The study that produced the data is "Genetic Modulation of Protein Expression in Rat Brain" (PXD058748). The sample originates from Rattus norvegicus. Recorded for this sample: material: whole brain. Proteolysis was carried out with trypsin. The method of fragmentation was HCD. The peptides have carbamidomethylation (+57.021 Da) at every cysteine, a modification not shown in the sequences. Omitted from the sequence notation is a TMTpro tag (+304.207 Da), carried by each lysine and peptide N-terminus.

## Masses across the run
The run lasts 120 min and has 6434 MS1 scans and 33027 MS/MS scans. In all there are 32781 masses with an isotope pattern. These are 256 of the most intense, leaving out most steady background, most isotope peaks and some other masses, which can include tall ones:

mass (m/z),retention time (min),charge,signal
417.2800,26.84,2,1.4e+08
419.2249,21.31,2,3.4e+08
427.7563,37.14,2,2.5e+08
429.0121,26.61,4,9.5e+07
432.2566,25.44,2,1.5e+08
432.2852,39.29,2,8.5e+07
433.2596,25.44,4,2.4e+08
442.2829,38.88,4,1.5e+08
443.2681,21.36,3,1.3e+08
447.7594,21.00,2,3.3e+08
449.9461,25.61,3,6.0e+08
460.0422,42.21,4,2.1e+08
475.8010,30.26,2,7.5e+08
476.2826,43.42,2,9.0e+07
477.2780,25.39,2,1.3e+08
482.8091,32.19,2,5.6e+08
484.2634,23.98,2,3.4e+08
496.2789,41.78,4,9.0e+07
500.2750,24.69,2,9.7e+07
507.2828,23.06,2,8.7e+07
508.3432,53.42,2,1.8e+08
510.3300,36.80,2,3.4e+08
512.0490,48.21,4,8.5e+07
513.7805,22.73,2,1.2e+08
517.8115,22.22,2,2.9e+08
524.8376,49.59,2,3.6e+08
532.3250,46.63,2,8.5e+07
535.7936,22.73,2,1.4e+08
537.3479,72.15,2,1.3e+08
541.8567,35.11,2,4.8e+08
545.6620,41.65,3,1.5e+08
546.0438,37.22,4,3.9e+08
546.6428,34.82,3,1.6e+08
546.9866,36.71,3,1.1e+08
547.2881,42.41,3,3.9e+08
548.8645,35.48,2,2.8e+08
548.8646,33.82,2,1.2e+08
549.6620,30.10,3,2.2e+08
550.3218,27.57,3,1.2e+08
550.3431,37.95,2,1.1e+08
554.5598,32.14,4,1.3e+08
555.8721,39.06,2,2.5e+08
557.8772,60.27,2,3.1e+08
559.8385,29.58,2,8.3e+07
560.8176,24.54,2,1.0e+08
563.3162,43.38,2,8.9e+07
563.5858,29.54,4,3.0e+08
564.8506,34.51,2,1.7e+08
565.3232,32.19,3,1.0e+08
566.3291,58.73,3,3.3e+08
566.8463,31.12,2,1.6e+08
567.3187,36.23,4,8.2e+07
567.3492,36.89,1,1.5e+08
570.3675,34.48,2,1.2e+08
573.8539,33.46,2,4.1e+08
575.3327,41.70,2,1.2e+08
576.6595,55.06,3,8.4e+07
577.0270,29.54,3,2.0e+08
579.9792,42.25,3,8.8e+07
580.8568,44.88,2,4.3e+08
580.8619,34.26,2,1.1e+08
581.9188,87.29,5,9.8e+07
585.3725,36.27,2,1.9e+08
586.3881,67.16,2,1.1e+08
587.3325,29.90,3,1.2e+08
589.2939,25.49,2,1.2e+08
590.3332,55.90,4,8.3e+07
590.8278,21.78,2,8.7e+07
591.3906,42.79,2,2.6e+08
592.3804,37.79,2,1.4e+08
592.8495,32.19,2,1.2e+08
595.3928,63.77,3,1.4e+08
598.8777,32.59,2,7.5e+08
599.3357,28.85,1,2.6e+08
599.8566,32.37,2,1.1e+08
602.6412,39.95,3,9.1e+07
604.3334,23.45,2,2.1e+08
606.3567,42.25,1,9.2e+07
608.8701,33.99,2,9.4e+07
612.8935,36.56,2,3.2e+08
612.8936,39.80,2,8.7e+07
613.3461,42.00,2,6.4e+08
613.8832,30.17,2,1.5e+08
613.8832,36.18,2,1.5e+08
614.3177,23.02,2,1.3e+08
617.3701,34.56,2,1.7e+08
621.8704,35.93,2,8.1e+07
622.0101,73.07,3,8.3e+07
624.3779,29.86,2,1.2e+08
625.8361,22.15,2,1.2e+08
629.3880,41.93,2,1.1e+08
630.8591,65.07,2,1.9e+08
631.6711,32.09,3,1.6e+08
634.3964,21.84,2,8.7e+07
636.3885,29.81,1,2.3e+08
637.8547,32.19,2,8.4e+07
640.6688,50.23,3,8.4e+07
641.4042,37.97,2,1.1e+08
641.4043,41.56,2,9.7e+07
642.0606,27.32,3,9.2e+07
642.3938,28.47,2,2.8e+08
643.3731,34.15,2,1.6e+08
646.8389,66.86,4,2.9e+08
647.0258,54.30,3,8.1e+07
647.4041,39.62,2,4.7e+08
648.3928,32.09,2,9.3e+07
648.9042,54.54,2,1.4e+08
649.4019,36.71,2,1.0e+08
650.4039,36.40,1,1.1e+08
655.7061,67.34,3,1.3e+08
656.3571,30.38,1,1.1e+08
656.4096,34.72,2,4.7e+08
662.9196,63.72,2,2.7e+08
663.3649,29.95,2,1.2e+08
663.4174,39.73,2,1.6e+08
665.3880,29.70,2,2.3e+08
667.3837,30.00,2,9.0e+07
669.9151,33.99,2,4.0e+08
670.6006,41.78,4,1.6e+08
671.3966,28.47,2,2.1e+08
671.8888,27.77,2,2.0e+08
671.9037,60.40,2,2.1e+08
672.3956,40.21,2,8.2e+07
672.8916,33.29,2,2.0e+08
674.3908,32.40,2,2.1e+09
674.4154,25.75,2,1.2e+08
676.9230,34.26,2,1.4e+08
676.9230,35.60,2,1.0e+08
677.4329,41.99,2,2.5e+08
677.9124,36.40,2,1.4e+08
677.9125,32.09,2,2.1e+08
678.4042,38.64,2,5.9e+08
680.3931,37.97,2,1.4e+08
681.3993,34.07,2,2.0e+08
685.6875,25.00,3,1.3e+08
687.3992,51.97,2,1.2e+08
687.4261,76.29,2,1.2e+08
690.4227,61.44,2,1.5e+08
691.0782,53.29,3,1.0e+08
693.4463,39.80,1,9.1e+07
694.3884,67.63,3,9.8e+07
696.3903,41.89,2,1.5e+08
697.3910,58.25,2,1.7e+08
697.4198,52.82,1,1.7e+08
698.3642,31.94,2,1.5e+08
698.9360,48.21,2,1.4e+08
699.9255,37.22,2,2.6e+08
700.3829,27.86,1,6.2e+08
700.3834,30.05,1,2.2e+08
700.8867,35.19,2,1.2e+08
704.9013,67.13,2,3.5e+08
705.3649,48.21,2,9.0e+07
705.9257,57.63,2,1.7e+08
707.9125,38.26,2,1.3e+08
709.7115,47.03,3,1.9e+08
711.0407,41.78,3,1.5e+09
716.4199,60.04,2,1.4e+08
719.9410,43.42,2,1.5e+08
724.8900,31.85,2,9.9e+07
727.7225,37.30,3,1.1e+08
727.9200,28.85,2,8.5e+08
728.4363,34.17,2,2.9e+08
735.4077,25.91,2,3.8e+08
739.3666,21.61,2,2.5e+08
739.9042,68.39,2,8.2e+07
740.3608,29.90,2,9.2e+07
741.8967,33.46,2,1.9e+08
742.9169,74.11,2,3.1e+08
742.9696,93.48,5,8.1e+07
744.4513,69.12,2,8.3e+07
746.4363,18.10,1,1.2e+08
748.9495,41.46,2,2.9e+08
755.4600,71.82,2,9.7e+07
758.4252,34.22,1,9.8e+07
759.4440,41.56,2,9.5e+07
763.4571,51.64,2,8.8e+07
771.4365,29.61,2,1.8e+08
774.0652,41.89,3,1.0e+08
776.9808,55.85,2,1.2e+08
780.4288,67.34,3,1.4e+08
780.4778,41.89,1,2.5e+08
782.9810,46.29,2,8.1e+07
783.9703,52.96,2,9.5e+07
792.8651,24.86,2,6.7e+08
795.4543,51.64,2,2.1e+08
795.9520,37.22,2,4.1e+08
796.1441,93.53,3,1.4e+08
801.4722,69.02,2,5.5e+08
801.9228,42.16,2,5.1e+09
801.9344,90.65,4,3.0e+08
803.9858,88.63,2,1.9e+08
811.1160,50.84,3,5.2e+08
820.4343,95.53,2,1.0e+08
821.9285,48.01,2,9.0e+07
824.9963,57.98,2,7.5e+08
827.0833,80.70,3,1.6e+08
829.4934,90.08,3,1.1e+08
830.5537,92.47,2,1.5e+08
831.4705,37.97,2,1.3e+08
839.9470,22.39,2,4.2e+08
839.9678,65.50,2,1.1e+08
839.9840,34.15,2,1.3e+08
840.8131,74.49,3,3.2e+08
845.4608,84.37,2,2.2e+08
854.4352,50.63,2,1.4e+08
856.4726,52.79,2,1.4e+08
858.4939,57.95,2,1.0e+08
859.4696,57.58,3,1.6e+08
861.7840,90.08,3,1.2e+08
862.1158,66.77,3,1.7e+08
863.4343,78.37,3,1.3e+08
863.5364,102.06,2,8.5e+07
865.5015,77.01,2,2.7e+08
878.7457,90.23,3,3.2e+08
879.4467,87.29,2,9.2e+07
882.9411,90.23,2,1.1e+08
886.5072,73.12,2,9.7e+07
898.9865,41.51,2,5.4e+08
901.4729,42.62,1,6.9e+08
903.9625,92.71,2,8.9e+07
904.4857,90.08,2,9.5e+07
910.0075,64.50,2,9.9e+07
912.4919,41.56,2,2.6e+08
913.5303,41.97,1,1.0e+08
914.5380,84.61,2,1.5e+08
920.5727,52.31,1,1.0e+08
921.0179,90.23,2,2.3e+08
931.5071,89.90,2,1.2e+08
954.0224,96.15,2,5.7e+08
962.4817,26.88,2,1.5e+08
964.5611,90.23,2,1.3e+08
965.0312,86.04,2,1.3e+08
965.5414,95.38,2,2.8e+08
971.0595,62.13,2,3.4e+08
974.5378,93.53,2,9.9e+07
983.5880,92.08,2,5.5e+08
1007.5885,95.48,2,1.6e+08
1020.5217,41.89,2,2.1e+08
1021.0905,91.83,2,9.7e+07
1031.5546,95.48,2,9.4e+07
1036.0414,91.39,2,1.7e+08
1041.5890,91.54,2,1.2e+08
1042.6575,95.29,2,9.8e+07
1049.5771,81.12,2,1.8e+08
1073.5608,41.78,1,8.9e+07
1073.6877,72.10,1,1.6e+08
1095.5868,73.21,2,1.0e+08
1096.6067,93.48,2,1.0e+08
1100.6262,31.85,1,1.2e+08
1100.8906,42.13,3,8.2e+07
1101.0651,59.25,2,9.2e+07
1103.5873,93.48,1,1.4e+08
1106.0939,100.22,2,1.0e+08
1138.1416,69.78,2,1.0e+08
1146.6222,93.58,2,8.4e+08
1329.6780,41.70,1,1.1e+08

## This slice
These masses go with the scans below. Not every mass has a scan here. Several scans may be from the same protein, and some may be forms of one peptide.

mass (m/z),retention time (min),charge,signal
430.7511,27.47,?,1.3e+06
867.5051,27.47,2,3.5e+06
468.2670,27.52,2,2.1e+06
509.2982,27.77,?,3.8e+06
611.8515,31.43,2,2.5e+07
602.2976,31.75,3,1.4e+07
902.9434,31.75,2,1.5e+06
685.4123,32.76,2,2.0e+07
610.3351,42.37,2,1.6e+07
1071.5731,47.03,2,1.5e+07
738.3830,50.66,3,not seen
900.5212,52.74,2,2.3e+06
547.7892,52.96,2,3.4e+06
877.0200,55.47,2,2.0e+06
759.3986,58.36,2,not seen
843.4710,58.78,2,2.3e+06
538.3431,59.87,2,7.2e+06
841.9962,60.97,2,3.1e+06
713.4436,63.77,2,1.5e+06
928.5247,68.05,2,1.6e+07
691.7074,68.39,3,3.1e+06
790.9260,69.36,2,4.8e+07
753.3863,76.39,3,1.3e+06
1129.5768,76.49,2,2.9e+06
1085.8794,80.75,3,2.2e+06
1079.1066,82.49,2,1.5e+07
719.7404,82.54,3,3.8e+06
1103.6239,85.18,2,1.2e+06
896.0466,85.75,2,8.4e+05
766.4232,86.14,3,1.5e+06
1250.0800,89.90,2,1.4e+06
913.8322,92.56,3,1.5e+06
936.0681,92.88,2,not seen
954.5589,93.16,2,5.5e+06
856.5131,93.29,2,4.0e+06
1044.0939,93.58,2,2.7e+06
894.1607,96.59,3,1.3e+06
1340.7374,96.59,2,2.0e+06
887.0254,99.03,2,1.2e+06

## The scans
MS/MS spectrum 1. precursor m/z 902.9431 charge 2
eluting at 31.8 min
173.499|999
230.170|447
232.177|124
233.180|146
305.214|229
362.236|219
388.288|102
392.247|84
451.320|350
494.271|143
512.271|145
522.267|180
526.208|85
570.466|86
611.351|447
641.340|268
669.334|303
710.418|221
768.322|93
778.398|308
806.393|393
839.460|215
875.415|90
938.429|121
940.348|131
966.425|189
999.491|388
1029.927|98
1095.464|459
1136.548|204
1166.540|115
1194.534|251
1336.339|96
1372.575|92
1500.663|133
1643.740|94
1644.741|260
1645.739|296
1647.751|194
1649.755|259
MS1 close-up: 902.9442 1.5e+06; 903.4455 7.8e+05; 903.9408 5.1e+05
Assignment: GCFHCEVCK
ID confidence: high, 99%
Peak identities: b6+ (1095.464), y2+ (611.351), b4+ (806.393), y5+ (999.491), y1+ (451.320), a4+ (778.398), b3+ (669.334), a3+ (641.340), b7+ (1194.534), whole tag (305.214), y3+ (710.418), b1+ (362.236), y4+ (839.460), y6+ (1136.548), b5+ (966.425), b2+ (522.267), a2+ (494.271), a5+ (938.429), a7+ (1166.540), int HCEV (526.208)

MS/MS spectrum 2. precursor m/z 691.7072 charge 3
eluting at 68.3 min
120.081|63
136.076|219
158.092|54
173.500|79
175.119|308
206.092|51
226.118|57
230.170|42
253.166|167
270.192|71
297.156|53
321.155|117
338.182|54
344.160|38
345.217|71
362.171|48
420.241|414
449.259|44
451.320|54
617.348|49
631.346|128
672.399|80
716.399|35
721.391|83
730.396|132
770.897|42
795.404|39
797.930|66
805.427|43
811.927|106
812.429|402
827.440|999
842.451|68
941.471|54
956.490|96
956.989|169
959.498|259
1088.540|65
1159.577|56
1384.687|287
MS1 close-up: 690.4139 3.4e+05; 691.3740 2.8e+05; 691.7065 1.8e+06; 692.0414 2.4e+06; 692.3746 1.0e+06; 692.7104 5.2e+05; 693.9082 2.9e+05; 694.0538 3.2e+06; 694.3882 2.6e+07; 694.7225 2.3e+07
Assignment: DIRPGAAFEPTYIYR
ID confidence: high, 99%
Peak identities: y14++ (827.440), b1+ (420.241), y6+ (812.429), y1+ (175.119), y12+ (1384.687), Y immonium (136.076), b11++ (730.396), b9++ (631.346), y2-NH3+ (321.155), b12++ (811.927), b11-H2O++ (721.391), b3-NH3+ (672.399), b3++ (345.217), int IR (270.192), y8+ (1088.540), F immonium (120.081), int PGA (226.118), y9+ (1159.577), y2+ (338.182), y1-NH3+ (158.092), y7+ (941.471), int PGAA (297.156), int PTY (362.171), b6-NH3++ (449.259), y13++ (770.897), y6-NH3+ (795.404), int PTY-H2O (344.160)

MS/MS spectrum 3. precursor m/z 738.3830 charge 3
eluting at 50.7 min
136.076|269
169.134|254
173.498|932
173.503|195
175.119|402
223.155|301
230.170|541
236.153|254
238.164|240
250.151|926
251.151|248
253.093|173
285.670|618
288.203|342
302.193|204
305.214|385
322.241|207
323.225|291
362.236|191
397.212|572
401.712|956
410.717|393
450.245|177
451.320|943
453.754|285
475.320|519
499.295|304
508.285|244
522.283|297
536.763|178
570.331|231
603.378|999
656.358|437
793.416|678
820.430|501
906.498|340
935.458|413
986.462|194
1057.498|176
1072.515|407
Assignment: YSTHLHLAEDCMK
ID confidence: high, 99%
Peak identities: y1+ (451.320), b4+ (793.416), b4++ (397.212), b3+ (656.358), whole tag (305.214), b5+ (906.498), b6++ (522.283), b5++ (453.754), Y immonium (136.076), y5+ (986.462), y6+ (1057.498)

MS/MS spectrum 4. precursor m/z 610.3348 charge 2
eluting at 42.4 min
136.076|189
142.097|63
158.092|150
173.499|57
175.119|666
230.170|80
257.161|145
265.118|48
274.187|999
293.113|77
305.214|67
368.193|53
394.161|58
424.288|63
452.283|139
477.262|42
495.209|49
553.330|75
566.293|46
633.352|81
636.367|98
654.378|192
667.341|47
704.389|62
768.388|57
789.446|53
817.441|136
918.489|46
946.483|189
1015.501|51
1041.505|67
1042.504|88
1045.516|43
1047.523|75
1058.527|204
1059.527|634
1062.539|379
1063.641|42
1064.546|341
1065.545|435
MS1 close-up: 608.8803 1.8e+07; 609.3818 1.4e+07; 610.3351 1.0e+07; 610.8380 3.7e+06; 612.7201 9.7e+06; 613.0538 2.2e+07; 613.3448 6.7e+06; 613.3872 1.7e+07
Assignment: FTTYEVR
ID confidence: high, 99%
Peak identities: y2+ (274.187), y1+ (175.119), b3+ (654.378), b5+ (946.483), Y immonium (136.076), y1-NH3+ (158.092), y2-NH3+ (257.161), b1+ (452.283), b4+ (817.441), b3-H2O+ (636.367), int YE (293.113), b2+ (553.330), whole tag (305.214), a1+ (424.288), int TYE (394.161), y6+ (768.388), a4+ (789.446), int TTYE (495.209), int TY (265.118), y5+ (667.341), a5+ (918.489), y4+ (566.293)

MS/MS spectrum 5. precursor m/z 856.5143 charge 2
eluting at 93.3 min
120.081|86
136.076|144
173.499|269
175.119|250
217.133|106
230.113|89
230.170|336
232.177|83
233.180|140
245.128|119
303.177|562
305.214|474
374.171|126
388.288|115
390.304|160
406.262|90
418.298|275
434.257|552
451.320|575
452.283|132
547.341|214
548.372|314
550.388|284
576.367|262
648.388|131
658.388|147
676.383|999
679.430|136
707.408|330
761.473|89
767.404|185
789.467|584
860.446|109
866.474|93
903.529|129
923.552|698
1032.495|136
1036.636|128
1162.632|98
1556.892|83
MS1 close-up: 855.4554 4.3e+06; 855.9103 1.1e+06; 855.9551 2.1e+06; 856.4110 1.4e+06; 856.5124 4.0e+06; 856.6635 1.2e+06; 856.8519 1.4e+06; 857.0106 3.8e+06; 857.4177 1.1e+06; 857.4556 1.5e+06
Assignment: ELELPFEVK
ID confidence: fairly high, 90%
Peak identities: b3+ (676.383), y5+ (923.552), b4+ (789.467), y1+ (451.320), b1+ (434.257), whole tag (305.214), y2+ (550.388), b2+ (547.341), y3+ (679.430), a3+ (648.388), y6+ (1036.636), int PFE (374.171), int PF (245.128), int PF-CO (217.133), b7+ (1162.632), a1+ (406.262), a4+ (761.473), F immonium (120.081)

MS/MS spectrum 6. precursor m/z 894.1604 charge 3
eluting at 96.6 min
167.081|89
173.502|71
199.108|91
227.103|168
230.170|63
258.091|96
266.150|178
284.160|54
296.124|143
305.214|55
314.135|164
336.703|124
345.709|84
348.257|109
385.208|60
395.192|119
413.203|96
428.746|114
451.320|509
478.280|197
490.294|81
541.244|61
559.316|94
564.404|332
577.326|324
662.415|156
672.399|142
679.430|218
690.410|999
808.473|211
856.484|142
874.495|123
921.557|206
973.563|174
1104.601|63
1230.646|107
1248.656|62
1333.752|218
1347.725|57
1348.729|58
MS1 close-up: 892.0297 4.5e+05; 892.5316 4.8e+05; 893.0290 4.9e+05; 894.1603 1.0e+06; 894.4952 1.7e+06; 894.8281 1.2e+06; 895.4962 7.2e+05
Assignment: GQSLPSVMGSVPESVLEDIK
ID confidence: high, 99%
Peak identities: b4+ (690.410), y1+ (451.320), y2+ (564.404), b3+ (577.326), y3+ (679.430), y9+ (1333.752), y4+ (808.473), y5+ (921.557), int PSV-H2O (266.150), b7+ (973.563), int PE (227.103), int PES (314.135), a4+ (662.415), int PES-H2O (296.124), b6-H2O+ (856.484), b4-H2O+ (672.399), b6+ (874.495), b10-H2O+ (1230.646), int SVPE (413.203), b3-H2O+ (559.316), int PE-CO (199.108), b2+ (490.294), b8+ (1104.601), b10+ (1248.656), int SLPS (385.208), b11+ isotope (1348.729), b11+ (1347.725), whole tag (305.214), int PSV (284.160)

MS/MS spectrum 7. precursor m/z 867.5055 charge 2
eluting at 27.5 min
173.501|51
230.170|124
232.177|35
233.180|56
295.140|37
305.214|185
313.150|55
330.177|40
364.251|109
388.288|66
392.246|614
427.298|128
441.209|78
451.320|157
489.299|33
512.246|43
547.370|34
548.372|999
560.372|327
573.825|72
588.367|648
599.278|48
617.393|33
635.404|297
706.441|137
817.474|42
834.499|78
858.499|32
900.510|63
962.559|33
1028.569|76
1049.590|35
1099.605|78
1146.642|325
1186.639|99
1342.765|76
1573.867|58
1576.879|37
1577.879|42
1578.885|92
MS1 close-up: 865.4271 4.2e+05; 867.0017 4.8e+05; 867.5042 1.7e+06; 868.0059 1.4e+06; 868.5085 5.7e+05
Assignment: SPVPSQQASPK
ID confidence: high, 99%
Peak identities: y2+ (548.372), b3+ (588.367), b1+ (392.246), a3+ (560.372), y8+ (1146.642), y3+ (635.404), whole tag (305.214), y1+ (451.320), y4+ (706.441), a1+ (364.251), b9+ (1186.639), y5+ (834.499), int PSQQ (441.209), b8+ (1099.605), y10+ (1342.765), b7+ (1028.569), y8++ (573.825), b6+ (900.510), int PSQ (313.150), int PSQQAS (599.278), int PSQQA (512.246), y5-NH3+ (817.474), int PSQ-H2O (295.140), y7+ (1049.590), y6+ (962.559), y3-H2O+ (617.393), b2+ (489.299), precursor-H2O++ (858.499)

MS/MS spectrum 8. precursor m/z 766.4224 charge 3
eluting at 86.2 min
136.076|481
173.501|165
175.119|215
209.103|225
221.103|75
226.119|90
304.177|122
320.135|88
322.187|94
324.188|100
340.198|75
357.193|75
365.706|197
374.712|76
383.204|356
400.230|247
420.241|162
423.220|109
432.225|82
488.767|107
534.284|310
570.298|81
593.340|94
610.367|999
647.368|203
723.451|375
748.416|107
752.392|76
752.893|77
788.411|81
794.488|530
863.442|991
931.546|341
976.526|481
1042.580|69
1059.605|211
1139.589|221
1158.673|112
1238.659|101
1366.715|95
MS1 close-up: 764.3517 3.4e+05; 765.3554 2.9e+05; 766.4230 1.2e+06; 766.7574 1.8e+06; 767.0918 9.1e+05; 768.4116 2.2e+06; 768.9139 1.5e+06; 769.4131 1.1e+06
Assignment: DNLTDLYVQHAIPLPQR
ID confidence: high, 99%
Peak identities: y5+ (610.367), b5+ (863.442), y7+ (794.488), Y immonium (136.076), b6+ (976.526), y6+ (723.451), y3-NH3+ (383.204), y8+ (931.546), b2+ (534.284), y3+ (400.230), int HA (209.103), b7+ (1139.589), y1+ (175.119), y9+ (1059.605), b3+ (647.368), b1+ (420.241), y10+ (1158.673), b4+ (748.416), b8+ (1238.659), b9+ (1366.715), int HAI (322.187), y5-NH3+ (593.340), int PQ (226.119), b10++ isotope (752.893), b10++ (752.392), y9-NH3+ (1042.580)

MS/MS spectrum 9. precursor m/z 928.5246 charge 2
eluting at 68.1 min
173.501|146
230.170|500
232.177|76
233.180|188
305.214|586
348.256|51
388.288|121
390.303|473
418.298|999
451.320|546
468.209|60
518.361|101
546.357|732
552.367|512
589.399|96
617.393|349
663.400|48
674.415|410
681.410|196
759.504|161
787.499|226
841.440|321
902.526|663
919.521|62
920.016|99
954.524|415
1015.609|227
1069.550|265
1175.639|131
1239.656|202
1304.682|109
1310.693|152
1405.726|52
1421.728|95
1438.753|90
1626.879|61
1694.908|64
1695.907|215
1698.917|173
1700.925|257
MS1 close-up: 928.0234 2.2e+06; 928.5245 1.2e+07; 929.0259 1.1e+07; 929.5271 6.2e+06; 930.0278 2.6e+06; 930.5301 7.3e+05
Assignment: LQAGIDLCETK
ID confidence: high, 99%
Peak identities: b1+ (418.298), b2+ (546.357), b6+ (902.526), whole tag (305.214), y1+ (451.320), y2+ (552.367), a1+ (390.303), y5+ (954.524), b4+ (674.415), b3+ (617.393), y4+ (841.440), y6+ (1069.550), b7+ (1015.609), b5+ (787.499), y8+ (1239.656), y3+ (681.410), a5+ (759.504), y9+ (1310.693), b8+ (1175.639), b9+ (1304.682), a2+ (518.361), precursor-NH3++ (920.016), a3+ (589.399), y10-NH3+ (1421.728), y10+ (1438.753), precursor-H2O++ (919.521), b10+ (1405.726), y3-H2O+ (663.400)

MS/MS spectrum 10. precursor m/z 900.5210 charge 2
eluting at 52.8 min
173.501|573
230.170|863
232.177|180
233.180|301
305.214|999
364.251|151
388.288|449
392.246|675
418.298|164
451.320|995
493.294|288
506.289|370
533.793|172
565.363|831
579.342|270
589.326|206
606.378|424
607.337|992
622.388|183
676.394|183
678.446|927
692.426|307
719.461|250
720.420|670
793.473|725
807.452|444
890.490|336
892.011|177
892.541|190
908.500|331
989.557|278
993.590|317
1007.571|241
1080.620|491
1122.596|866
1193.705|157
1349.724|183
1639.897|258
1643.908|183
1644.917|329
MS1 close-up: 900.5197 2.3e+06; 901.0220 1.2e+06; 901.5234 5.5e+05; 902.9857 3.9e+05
Assignment: SNTISTVDLNK
ID confidence: high, 99%
Peak identities: whole tag (305.214), y1+ (451.320), b3+ (607.337), y3+ (678.446), b8+ (1122.596), y2+ (565.363), y4+ (793.473), b1+ (392.246), b4+ (720.420), y7+ (1080.620), b5+ (807.452), b2+ (506.289), b6-H2O+ (890.490), b6+ (908.500), y6+ (993.590), a4+ (692.426), b7-H2O+ (989.557), a3+ (579.342), b7+ (1007.571), b3-H2O+ (589.326), y5+ (892.541), b10+ (1349.724), precursor-NH3++ (892.011), y8+ (1193.705), a1+ (364.251)

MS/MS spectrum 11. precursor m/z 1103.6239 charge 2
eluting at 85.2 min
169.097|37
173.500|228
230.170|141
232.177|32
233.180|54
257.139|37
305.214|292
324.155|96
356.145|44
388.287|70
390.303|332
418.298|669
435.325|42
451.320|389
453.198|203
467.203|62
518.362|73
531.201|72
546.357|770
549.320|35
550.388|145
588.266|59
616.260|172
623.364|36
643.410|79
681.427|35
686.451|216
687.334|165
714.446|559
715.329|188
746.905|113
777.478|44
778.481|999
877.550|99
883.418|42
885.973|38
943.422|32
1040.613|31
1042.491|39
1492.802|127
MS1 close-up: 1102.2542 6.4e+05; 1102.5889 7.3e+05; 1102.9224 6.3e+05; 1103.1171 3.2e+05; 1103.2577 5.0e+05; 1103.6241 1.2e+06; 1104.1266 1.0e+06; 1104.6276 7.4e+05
Assignment: IQPAPPEEYVPMVK
ID confidence: high, 99%
Peak identities: y4+ (778.481), b2+ (546.357), b1+ (418.298), b4+ (714.446), y1+ (451.320), a1+ (390.303), whole tag (305.214), a4+ (686.451), int PPEE (453.198), int PPEEYV (715.329), int PPEEY (616.260), y2+ (550.388), y10+ (1492.802), y10++ (746.905), y5+ (877.550), int PPE (324.155), b3+ (643.410), a2+ (518.362), int PEE (356.145), y13-H2O++ (885.973), int PA (169.097), y3+ (681.427), y6+ (1040.613)

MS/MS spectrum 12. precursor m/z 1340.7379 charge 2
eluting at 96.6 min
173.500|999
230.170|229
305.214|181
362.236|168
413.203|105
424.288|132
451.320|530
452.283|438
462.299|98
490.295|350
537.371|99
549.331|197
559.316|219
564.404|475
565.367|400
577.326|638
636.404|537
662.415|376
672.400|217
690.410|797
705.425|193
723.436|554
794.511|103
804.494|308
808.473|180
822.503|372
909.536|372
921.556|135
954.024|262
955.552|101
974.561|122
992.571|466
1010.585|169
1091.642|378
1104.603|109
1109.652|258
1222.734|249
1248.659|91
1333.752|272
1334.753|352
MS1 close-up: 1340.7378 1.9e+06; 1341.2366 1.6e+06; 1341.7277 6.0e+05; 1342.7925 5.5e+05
The same neutral mass as scan 6, in a different charge state and at about the same time. Recurring here: scan 6's b4+, b8+, b10+, y1+, y2+, y4+, y5+ and y9+.
Assignment: GQSLPSVMGSVPESVLEDIK
ID confidence: high, 99%
Peak identities: b4+ (690.410), b3+ (577.326), y1+ (451.320), y2+ (564.404), a4+ (662.415), y9+ isotope (1334.753), b2+ (490.295), y9+ (1333.752), b3-H2O+ (559.316), b4-H2O+ (672.400), a3+ (549.331), whole tag (305.214), y4+ (808.473), b1+ (362.236), y5+ (921.556), b8+ (1104.603), int SVPE (413.203), b7-H2O+ (955.552), a2+ (462.299), b10+ (1248.659)

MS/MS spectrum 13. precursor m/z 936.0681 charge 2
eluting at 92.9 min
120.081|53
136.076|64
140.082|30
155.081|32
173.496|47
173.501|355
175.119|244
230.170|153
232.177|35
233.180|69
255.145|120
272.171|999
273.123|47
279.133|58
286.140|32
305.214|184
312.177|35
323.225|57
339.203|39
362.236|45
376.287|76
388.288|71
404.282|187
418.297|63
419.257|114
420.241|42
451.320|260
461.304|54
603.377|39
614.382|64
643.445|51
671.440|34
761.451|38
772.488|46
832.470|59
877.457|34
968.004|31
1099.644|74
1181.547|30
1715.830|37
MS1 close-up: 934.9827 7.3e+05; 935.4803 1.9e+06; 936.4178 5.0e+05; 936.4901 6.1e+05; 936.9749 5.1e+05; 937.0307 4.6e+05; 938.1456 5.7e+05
Assignment: VGPITPLQFYK
ID confidence: high, 99%
Peak identities: y1+ (451.320), b1+ (404.282), whole tag (305.214), a1+ (376.287), y6+ (1099.644), Y immonium (136.076), y2+ (614.382), b2+ (461.304), F immonium (120.081), a4+ (643.445), b5+ (772.488), int PLQ (339.203), y3+ (761.451), b4+ (671.440)

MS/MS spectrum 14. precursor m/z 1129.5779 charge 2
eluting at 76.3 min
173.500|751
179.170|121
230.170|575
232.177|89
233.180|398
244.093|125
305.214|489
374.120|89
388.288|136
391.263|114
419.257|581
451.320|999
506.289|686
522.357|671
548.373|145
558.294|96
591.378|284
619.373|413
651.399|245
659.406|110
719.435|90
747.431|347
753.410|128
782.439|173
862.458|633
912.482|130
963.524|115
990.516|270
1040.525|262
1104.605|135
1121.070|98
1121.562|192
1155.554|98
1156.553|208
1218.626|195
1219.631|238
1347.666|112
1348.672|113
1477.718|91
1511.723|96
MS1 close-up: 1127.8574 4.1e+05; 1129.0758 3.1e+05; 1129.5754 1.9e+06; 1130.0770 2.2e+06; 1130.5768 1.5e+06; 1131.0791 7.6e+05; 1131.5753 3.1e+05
Assignment: NSLQDQLDEEMEAK
ID confidence: high, 99%
Peak identities: y1+ (451.320), b2+ (506.289), y2+ (522.357), b5+ (862.458), b1+ (419.257), whole tag (305.214), b3+ (619.373), b4+ (747.431), a3+ (591.378), b6+ (990.516), y6+ (1040.525), y3+ (651.399), b8+ isotope (1219.631), b8+ (1218.626), precursor-NH3++ isotope (1121.562), y4+ (782.439), int QD (244.093), a1+ (391.263), b9+ isotope (1348.672), b9+ (1347.666), y7+ (1155.554), precursor-NH3++ (1121.070), y10+ (1511.723), a4+ (719.435), int DEE (374.120)

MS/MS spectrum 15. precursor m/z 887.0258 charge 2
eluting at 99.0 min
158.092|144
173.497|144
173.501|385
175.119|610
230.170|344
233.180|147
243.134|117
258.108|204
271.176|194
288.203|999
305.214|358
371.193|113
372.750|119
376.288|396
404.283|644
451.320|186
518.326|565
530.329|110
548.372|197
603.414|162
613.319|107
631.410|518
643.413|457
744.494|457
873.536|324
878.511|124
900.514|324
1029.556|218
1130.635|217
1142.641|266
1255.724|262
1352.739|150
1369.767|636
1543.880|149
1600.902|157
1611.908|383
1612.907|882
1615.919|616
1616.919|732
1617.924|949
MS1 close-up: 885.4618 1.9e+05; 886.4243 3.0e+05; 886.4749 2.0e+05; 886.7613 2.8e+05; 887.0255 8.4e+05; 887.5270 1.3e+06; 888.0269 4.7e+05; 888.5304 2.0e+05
Assignment: VNLLEQELLELR
ID confidence: high, 99%
Peak identities: y2+ (288.203), b1+ (404.283), y11+ (1369.767), y1+ (175.119), b2+ (518.326), b3+ (631.410), y5+ (643.413), b4+ (744.494), a1+ (376.288), whole tag (305.214), y7+ (900.514), b5+ (873.536), y9+ (1142.641), y10+ (1255.724), y8+ (1029.556), b7+ (1130.635), int EQ (258.108), y2-NH3+ (271.176), a3+ (603.414), y11-NH3+ (1352.739), y1-NH3+ (158.092), precursor-NH3++ (878.511), int LE (243.134), int LEQ (371.193), y4+ (530.329)

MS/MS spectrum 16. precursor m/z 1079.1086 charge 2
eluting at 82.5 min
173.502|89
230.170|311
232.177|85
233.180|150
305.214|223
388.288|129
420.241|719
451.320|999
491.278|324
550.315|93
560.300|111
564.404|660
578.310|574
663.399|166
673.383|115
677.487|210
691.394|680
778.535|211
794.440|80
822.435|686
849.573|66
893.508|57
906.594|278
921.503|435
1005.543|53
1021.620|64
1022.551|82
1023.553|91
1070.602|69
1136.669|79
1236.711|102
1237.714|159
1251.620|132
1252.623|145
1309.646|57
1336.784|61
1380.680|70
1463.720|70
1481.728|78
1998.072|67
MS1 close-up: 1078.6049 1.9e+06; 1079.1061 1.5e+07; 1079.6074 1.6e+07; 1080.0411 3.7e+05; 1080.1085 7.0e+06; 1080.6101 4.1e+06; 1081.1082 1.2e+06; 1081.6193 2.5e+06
Assignment: DASLMVTNDGATILK
ID confidence: high, 99%
Peak identities: y1+ (451.320), b1+ (420.241), b5+ (822.435), b4+ (691.394), y2+ (564.404), b3+ (578.310), b6+ (921.503), b2+ (491.278), y6+ (906.594), whole tag (305.214), y4+ (778.535), y3+ (677.487), a4+ (663.399), b9+ isotope (1252.623), b9+ (1251.620), b4-H2O+ (673.383), b3-H2O+ (560.300), y9+ (1236.711), a3+ (550.315), b7+ isotope (1023.553), b7+ (1022.551), a5+ (794.440), precursor-NH3++ (1070.602), y5+ (849.573), y7+ (1021.620), a6+ (893.508)

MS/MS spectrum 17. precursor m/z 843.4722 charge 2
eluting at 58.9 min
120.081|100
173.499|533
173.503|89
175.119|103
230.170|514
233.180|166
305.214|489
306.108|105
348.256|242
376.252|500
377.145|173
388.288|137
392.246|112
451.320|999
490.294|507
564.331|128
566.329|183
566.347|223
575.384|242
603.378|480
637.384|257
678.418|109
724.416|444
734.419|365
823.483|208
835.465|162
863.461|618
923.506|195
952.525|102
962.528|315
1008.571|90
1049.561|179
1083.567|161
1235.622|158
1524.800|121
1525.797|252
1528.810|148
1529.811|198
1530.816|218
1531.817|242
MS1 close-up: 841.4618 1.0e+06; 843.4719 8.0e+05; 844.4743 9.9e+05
Assignment: ANLMEVSADK
ID confidence: high, 99%
Peak identities: y1+ (451.320), b5+ (863.461), b2+ (490.294), b1+ (376.252), whole tag (305.214), b3+ (603.378), y4+ (724.416), b4+ (734.419), b6+ (962.528), y3+ (637.384), a3+ (575.384), a1+ (348.256), y2+ (566.347), y5+ (823.483), b7+ (1049.561), a5+ (835.465), y7+ (1083.567), b9+ (1235.622), y6+ (952.525)

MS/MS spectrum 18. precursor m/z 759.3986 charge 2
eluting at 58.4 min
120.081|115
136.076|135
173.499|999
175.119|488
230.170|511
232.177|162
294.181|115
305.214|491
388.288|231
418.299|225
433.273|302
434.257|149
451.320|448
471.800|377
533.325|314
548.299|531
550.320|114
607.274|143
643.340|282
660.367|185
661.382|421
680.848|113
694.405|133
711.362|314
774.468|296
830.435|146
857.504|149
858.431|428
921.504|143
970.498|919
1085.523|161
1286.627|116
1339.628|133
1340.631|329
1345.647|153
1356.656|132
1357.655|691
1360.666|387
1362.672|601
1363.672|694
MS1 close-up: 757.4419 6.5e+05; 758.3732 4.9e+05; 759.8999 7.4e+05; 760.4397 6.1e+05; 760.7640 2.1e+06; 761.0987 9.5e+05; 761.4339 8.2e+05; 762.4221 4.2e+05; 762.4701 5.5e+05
Assignment: QDYFPTLSSR
ID confidence: high, 99%
Peak identities: y8+ (970.498), b2+ (548.299), whole tag (305.214), y1+ (175.119), b4+ (858.431), b3+ (711.362), b1+ (433.273), y6-NH3+ (643.340), y6+ (660.367), y9+ (1085.523), a4+ (830.435), Y immonium (136.076), F immonium (120.081)

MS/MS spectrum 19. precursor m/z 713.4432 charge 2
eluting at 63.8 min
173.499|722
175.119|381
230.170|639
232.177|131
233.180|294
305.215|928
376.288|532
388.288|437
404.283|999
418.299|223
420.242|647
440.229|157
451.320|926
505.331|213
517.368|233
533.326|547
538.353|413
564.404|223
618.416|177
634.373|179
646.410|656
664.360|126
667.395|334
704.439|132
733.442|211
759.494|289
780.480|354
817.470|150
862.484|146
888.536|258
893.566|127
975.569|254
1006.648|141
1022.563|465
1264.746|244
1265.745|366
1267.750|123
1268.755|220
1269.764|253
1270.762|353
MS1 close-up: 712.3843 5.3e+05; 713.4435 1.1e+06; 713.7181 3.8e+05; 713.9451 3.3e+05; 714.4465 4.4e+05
Assignment: DLILESK
ID confidence: high, 99%
Peak identities: whole tag (305.215), y1+ (451.320), b3+ (646.410), b1+ (420.242), b2+ (533.326), y2+ (538.353), y4+ (780.480), y3+ (667.395), b4+ (759.494), b5+ (888.536), b6+ (975.569), a2+ (505.331), a3+ (618.416), y6+ (1006.648), precursor-H2O++ (704.439), y5+ (893.566)

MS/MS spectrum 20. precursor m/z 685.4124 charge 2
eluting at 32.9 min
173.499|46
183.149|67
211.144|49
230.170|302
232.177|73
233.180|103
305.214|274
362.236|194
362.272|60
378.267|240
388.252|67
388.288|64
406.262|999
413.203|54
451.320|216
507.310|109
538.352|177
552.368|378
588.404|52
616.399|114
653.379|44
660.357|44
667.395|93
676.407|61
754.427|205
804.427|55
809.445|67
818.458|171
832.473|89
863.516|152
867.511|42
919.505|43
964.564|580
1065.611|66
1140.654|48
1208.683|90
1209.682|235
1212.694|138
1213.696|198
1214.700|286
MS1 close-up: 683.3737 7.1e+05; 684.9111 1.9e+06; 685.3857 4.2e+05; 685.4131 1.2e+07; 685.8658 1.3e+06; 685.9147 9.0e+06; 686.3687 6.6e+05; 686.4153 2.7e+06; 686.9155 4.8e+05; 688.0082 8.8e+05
Assignment: TTPLDSK
ID confidence: fairly high, 95%
Peak identities: b1+ (406.262), y6+ (964.564), whole tag (305.214), a1+ (378.267), y1+ (451.320), y2+ (538.352), y5+ (863.516), b2+ (507.310), b5+ (832.473), int PL-CO (183.149), precursor-H2O++ (676.407), int PLDS (413.203), int PL (211.144), y3+ (653.379), b6+ (919.505)

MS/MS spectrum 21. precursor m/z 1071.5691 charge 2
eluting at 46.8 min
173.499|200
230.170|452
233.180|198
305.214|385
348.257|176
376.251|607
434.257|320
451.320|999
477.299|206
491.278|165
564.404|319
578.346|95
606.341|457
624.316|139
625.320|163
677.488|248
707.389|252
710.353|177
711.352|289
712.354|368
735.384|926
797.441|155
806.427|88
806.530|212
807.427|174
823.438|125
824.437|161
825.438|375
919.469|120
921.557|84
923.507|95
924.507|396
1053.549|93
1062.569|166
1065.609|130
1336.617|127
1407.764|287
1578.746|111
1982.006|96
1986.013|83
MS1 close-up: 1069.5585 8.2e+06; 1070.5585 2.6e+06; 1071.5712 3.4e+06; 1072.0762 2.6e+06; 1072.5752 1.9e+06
Assignment: ATEEPSGTGSDELIK
ID confidence: high, 99%
Peak identities: y1+ (451.320), b4+ (735.384), b1+ (376.251), b3+ (606.341), whole tag (305.214), y2+ (564.404), y11+ (1407.764), a4+ (707.389), y3+ (677.488), y4+ (806.530), b2+ (477.299), a1+ (348.257), precursor-H2O++ (1062.569), y7+ (1065.609), b11+ (1336.617), b6+ (919.469), b13+ (1578.746), a3+ (578.346), y5+ (921.557)

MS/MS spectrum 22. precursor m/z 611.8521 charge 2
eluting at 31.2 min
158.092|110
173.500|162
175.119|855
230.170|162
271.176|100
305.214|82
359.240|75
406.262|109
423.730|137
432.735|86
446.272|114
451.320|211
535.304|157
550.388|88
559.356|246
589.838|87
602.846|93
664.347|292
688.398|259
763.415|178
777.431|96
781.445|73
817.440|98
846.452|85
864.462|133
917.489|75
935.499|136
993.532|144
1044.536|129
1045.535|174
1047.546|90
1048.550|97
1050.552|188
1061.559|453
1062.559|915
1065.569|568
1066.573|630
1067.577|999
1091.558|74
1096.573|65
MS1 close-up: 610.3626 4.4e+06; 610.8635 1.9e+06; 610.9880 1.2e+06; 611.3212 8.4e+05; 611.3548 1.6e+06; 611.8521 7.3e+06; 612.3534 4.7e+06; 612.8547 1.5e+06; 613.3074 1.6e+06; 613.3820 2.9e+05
Assignment: TEEVTALR
ID confidence: high, 99%
Peak identities: y1+ (175.119), b3+ (664.347), y6+ (688.398), y5+ (559.356), b4+ (763.415), b2+ (535.304), b6+ (935.499), b5+ (864.462), y1-NH3+ (158.092), b1+ (406.262), y2-NH3+ (271.176), y7+ (817.440), precursor-H2O++ (602.846), b5-H2O+ (846.452), whole tag (305.214), y3+ (359.240), b6-H2O+ (917.489)

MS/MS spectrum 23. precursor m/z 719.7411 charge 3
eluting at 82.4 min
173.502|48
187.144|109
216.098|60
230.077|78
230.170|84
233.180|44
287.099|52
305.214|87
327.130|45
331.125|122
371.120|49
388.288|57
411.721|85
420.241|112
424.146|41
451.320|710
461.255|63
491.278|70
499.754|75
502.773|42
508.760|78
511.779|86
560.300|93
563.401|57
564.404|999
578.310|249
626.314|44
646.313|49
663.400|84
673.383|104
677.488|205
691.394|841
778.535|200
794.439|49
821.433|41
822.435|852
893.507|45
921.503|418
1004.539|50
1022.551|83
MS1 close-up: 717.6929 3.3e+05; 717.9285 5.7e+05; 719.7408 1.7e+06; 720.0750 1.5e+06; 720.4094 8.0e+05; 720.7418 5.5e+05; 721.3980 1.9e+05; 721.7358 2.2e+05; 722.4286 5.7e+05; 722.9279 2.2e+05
Same neutral mass as scan 16, at another charge and at about the same time. Recurring here: that scan's b4+, b5+, b6+, b7+, y1+, y2+, y3+ and y4+.
Assignment: DASLMVTNDGATILK
ID confidence: high, 99%
Peak identities: y2+ (564.404), b5+ (822.435), b4+ (691.394), y1+ (451.320), b6+ (921.503), b3+ (578.310), y3+ (677.488), y4+ (778.535), int TND (331.125), b1+ (420.241), b4-H2O+ (673.383), b3-H2O+ (560.300), whole tag (305.214), a4+ (663.400), b7+ (1022.551), int ND (230.077), b2+ (491.278), int TN (216.098), int NDG (287.099), b7-H2O+ (1004.539), a5+ (794.439), a6+ (893.507)

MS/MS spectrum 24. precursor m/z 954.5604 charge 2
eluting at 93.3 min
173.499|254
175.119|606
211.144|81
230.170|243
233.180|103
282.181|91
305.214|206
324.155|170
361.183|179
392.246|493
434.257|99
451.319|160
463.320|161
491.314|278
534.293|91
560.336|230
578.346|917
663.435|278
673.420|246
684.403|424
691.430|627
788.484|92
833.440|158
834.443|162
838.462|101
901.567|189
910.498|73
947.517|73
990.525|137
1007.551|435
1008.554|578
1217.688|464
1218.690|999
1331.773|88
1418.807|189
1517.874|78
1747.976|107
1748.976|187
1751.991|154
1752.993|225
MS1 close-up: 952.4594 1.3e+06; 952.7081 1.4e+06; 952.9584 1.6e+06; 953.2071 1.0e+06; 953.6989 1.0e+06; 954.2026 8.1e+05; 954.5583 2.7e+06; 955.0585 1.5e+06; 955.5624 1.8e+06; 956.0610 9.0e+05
Assignment: SVSIPIPPEPLALDR
ID confidence: high, 99%
Peak identities: b3+ (578.346), b4+ (691.430), y1+ (175.119), b1+ (392.246), y11+ (1217.688), y9+ (1007.551), y6+ (684.403), b2+ (491.314), a4+ (663.435), b4-H2O+ (673.420), b3-H2O+ (560.336), whole tag (305.214), b6+ (901.567), int PPE (324.155), a2+ (463.320), y9-NH3+ (990.525), b5+ (788.484), int PIPPE (534.293), int PLA (282.181), int IP (211.144), y8+ (910.498)

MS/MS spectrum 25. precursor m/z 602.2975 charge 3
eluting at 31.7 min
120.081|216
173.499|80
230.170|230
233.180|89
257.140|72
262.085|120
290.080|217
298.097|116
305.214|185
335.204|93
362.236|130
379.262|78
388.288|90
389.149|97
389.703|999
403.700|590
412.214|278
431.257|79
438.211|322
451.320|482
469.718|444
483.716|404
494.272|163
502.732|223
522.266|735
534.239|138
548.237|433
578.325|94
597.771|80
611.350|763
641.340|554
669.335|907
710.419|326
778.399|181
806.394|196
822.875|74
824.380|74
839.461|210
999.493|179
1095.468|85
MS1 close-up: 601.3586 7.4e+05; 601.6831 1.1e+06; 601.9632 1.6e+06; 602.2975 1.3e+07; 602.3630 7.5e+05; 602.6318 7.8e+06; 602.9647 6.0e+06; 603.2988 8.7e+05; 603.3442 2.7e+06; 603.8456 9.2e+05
The same neutral mass as scan 1, at another charge and at about the same time. The peaks in common include that scan's b3+, b4+, b6+, y1+, y2+, y3+, y4+ and y5+.
Assignment: GCFHCEVCK
ID confidence: high, 99%
Peak identities: b3+ (669.335), y2+ (611.350), b2+ (522.266), b4++ (403.700), a3+ (641.340), y1+ (451.320), b6++ (548.237), b5++ (483.716), y3+ (710.419), int CE (290.080), F immonium (120.081), y4+ (839.461), b4+ (806.394), whole tag (305.214), a4+ (778.399), y5+ (999.493), a2+ (494.272), b1+ (362.236), int CE-CO (262.085), int HC (298.097), int CEV (389.149), b6+ (1095.468), b7++ (597.771)

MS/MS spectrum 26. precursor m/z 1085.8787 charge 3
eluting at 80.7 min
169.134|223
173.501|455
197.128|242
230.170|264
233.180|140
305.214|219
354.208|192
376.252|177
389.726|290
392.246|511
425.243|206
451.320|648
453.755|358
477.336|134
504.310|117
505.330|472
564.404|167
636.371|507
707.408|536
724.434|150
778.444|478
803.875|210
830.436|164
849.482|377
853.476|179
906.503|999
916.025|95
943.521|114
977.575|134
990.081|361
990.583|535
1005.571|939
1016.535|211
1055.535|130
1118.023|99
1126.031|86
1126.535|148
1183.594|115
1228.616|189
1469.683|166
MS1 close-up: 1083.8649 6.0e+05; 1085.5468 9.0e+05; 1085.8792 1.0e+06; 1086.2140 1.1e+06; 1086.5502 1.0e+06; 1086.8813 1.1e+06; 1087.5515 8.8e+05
Assignment: SIMAAAGVPVVEGYHGNDQSDECLK
ID confidence: high, 99%
Peak identities: b7+ (906.503), b8+ (1005.571), y1+ (451.320), b4+ (707.408), b1+ (392.246), b3+ (636.371), b5+ (778.444), b2+ (505.330), b6+ (849.482), int VP (197.128), int VP-CO (169.134), whole tag (305.214), y11++ (803.875), y3-NH3++ (354.208), y4+ (853.476), y2+ (564.404), y10+ (1469.683), y3+ (724.434), y17++ isotope (1126.535), a8+ (977.575), a2+ (477.336), y6+ (1055.535), y7+ (1183.594), y17++ (1126.031)

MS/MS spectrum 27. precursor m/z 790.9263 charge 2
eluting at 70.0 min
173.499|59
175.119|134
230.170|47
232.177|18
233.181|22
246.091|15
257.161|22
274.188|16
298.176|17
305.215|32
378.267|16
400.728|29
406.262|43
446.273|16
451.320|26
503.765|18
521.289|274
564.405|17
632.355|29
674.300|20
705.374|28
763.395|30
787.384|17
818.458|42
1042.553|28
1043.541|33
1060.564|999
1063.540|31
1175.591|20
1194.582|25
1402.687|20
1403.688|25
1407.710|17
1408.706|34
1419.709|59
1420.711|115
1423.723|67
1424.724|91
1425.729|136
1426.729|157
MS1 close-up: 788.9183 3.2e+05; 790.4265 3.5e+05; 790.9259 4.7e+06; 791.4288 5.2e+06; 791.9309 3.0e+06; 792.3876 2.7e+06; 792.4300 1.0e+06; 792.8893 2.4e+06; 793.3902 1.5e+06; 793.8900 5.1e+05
Assignment: TDPSIMGGMIVR
ID confidence: high, 99%
Peak identities: y10+ (1060.564), b2+ (521.289), y1+ (175.119), b1+ (406.262), b5+ (818.458), y10-NH3+ (1043.541), whole tag (305.215), b8+ (1063.540), y7+ (763.395), y6+ (632.355), y10-H2O+ (1042.553), b4+ (705.374), b9+ (1194.582), y2-NH3+ (257.161), y11+ (1175.591), int PSI (298.176), a1+ (378.267), y2+ (274.188), int MGG (246.091)

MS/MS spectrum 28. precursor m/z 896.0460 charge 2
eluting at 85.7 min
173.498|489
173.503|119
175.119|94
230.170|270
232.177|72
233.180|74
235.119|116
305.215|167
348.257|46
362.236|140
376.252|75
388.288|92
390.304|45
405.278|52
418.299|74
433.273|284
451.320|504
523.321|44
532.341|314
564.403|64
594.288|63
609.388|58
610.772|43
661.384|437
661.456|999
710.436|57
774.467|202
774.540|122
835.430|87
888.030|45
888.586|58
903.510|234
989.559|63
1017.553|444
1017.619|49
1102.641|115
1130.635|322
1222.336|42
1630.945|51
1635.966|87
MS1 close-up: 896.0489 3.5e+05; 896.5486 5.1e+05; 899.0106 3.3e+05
Assignment: GAVELENLPLK
ID confidence: high, 99%
Peak identities: y3+ (661.456), y1+ (451.320), b7+ (1017.553), b4+ (661.384), b8+ (1130.635), b3+ (532.341), b2+ (433.273), b6+ (903.510), b5+ (774.467), whole tag (305.215), b1+ (362.236), y4+ (774.540), a8+ (1102.641), y2+ (564.403), a7+ (989.559), y5+ (888.586), a2+ (405.278), y6+ (1017.619)

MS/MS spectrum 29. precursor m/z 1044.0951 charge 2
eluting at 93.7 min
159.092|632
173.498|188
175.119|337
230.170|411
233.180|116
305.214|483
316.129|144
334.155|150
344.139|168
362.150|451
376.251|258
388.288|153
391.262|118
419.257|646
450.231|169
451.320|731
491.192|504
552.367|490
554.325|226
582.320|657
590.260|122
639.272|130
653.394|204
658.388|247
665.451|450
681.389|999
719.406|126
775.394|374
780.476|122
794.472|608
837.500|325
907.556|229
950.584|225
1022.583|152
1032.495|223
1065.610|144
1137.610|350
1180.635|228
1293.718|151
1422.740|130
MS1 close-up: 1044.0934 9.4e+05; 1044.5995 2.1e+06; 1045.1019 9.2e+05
Assignment: NYVLIDDIGDITK
ID confidence: high, 99%
Peak identities: b3+ (681.389), y1+ (451.320), b2+ (582.320), b1+ (419.257), b4+ (794.472), y2+ (552.367), whole tag (305.214), y3+ (665.451), b7+ (1137.610), y5+ (837.500), b5+ (907.556), y8+ (1180.635), a2+ (554.325), y6+ (950.584), a3+ (653.394), b6+ (1022.583), y9+ (1293.718), y7+ (1065.610), b10+ (1422.740), y4+ (780.476), a1+ (391.262)

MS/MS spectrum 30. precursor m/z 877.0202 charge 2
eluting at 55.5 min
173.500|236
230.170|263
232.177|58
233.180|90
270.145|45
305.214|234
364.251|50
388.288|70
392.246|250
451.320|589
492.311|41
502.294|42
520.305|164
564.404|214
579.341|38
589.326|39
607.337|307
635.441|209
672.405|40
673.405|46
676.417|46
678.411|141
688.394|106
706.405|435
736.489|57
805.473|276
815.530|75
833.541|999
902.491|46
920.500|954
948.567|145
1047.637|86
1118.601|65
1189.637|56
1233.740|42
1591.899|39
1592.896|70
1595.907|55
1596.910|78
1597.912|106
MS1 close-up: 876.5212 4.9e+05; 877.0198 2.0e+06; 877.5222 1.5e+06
Assignment: SQSVVDPTALK
ID confidence: high, 99%
Peak identities: y5+ (833.541), b6+ (920.500), y1+ (451.320), b4+ (706.405), b3+ (607.337), b5+ (805.473), b1+ (392.246), whole tag (305.214), y2+ (564.404), y3+ (635.441), b2+ (520.305), y6+ (948.567), a4+ (678.411), b4-H2O+ (688.394), y7+ (1047.637), y5-H2O+ (815.530), b8+ (1118.601), y4+ (736.489), b9+ (1189.637), a1+ (364.251), b6-H2O+ (902.491), int PTA (270.145), b2-H2O+ (502.294), y9+ (1233.740), a2+ (492.311), b3-H2O+ (589.326), a3+ (579.341)

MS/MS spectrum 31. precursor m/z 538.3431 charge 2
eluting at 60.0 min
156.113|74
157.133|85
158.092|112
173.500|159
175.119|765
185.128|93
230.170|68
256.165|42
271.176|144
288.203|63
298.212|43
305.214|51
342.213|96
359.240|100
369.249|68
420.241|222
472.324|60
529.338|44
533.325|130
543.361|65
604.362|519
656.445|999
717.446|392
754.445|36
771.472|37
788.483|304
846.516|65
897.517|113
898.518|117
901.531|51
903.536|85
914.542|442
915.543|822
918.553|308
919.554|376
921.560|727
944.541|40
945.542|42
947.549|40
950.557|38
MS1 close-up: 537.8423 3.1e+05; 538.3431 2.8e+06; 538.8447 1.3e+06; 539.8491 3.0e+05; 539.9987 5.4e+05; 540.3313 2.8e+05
Assignment: DLALAIR
ID confidence: fairly high, 85%
Other contenders: DLAIAIR [very low, 15%]
These differ only by I and L, which have the same mass.
Peak identities (top candidate): y6+ (656.445), y1+ (175.119), b3+ (604.362), b4+ (717.446), b5+ (788.483), b1+ (420.241), y2-NH3+ (271.176), b2+ (533.325), y1-NH3+ (158.092), y3+ (359.240), y3-NH3+ (342.213), int LA (185.128), int LA-CO (157.133), int LALA (369.249), y5+ (543.361), y2+ (288.203), y4+ (472.324), whole tag (305.214), precursor-H2O++ (529.338), int LAL (298.212), int ALA (256.165)

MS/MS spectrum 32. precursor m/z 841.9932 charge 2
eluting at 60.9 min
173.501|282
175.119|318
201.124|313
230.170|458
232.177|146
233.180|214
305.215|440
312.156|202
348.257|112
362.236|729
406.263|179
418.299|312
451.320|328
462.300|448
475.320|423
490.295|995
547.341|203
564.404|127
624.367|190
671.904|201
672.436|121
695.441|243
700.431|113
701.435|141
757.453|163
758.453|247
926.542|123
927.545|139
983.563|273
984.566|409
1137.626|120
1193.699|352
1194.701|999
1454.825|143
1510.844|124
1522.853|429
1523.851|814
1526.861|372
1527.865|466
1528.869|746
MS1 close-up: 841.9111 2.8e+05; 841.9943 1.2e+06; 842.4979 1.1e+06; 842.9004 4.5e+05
Assignment: GQPLGPAGVQVSLR
ID confidence: high, 99%
Peak identities: b2+ (490.295), b1+ (362.236), a2+ (462.300), whole tag (305.215), y12+ (1193.699), y1+ (175.119), y10+ (983.563), y7+ (758.453), b5+ (757.453), y6+ (701.435), y9+ isotope (927.545), y9+ (926.542), a4+ (672.436), b4+ (700.431)

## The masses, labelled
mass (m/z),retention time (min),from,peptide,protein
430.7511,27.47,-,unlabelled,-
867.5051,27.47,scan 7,SPVPSQQASPK,Pclo
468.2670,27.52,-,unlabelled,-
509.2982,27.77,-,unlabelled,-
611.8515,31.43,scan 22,TEEVTALR,Kif21a
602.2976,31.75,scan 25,GCFHCEVCK,Nebl
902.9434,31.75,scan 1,GCFHCEVCK,Nebl
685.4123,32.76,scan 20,TTPLDSK,Pclo
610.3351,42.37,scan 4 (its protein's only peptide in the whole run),FTTYEVR,"RCG36369, isoform CRA_b (A6IQ98) (rests on one peptide)"
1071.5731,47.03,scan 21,ATEEPSGTGSDELIK,Cavin1
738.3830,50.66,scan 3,YSTHLHLAEDCMK,Stxbp1
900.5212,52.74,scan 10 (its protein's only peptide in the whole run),SNTISTVDLNK,Gab1 (rests on one peptide)
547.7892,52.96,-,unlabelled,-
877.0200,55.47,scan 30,SQSVVDPTALK,Clvs2
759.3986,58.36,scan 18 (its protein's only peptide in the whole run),QDYFPTLSSR,Plxna2 (rests on one peptide)
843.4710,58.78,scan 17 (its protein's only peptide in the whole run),ANLMEVSADK,Ssb (rests on one peptide)
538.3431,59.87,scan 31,DLALAIR,Capg
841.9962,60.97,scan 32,GQPLGPAGVQVSLR,Nomo1
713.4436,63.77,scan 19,DLILESK,Ppp1r12c
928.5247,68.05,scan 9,LQAGIDLCETK,Asrgl1
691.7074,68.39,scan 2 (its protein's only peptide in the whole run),DIRPGAAFEPTYIYR,Usp10 (rests on one peptide)
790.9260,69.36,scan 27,TDPSIMGGMIVR,Atp5po
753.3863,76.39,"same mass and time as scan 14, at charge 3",NSLQDQLDEEMEAK,Myh11
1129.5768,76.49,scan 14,NSLQDQLDEEMEAK,Myh11
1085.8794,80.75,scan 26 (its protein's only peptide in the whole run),SIMAAAGVPVVEGYHGNDQSDECLK,Mccc1 (rests on one peptide)
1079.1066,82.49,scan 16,DASLMVTNDGATILK,Cct2
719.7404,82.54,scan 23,DASLMVTNDGATILK,Cct2
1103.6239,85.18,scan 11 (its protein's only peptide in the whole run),IQPAPPEEYVPMVK,Ptk2 (rests on one peptide)
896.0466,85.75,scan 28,GAVELENLPLK,Vps13d
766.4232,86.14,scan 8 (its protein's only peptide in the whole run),DNLTDLYVQHAIPLPQR,Ashwin (Q5RJT0) (rests on one peptide)
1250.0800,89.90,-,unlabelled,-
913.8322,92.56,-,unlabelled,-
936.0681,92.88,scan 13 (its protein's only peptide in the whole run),VGPITPLQFYK,Blmh (rests on one peptide)
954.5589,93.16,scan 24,SVSIPIPPEPLALDR,Pclo
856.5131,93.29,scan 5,ELELPFEVK,Vps13d
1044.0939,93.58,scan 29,NYVLIDDIGDITK,Pclo
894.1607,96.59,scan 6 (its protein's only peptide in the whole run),GQSLPSVMGSVPESVLEDIK,Actr10 (rests on one peptide)
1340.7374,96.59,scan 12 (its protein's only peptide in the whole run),GQSLPSVMGSVPESVLEDIK,Actr10 (rests on one peptide)
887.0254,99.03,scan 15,VNLLEQELLELR,Lzts1

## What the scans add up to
- Scans 5 and 28: 2 peptides of Vacuolar protein sorting 13 homolog D (Vps13d, A0A8I6GHP9). These scans cover residues 33-43 and 49-57 of its 4390 residues.
- Scans 7, 20, 24 and 29: 4 peptides of Protein piccolo (Pclo, Q9JKS6). These scans cover residues 609-619, 764-770, 2642-2656 and 3991-4003 of its 5085 residues.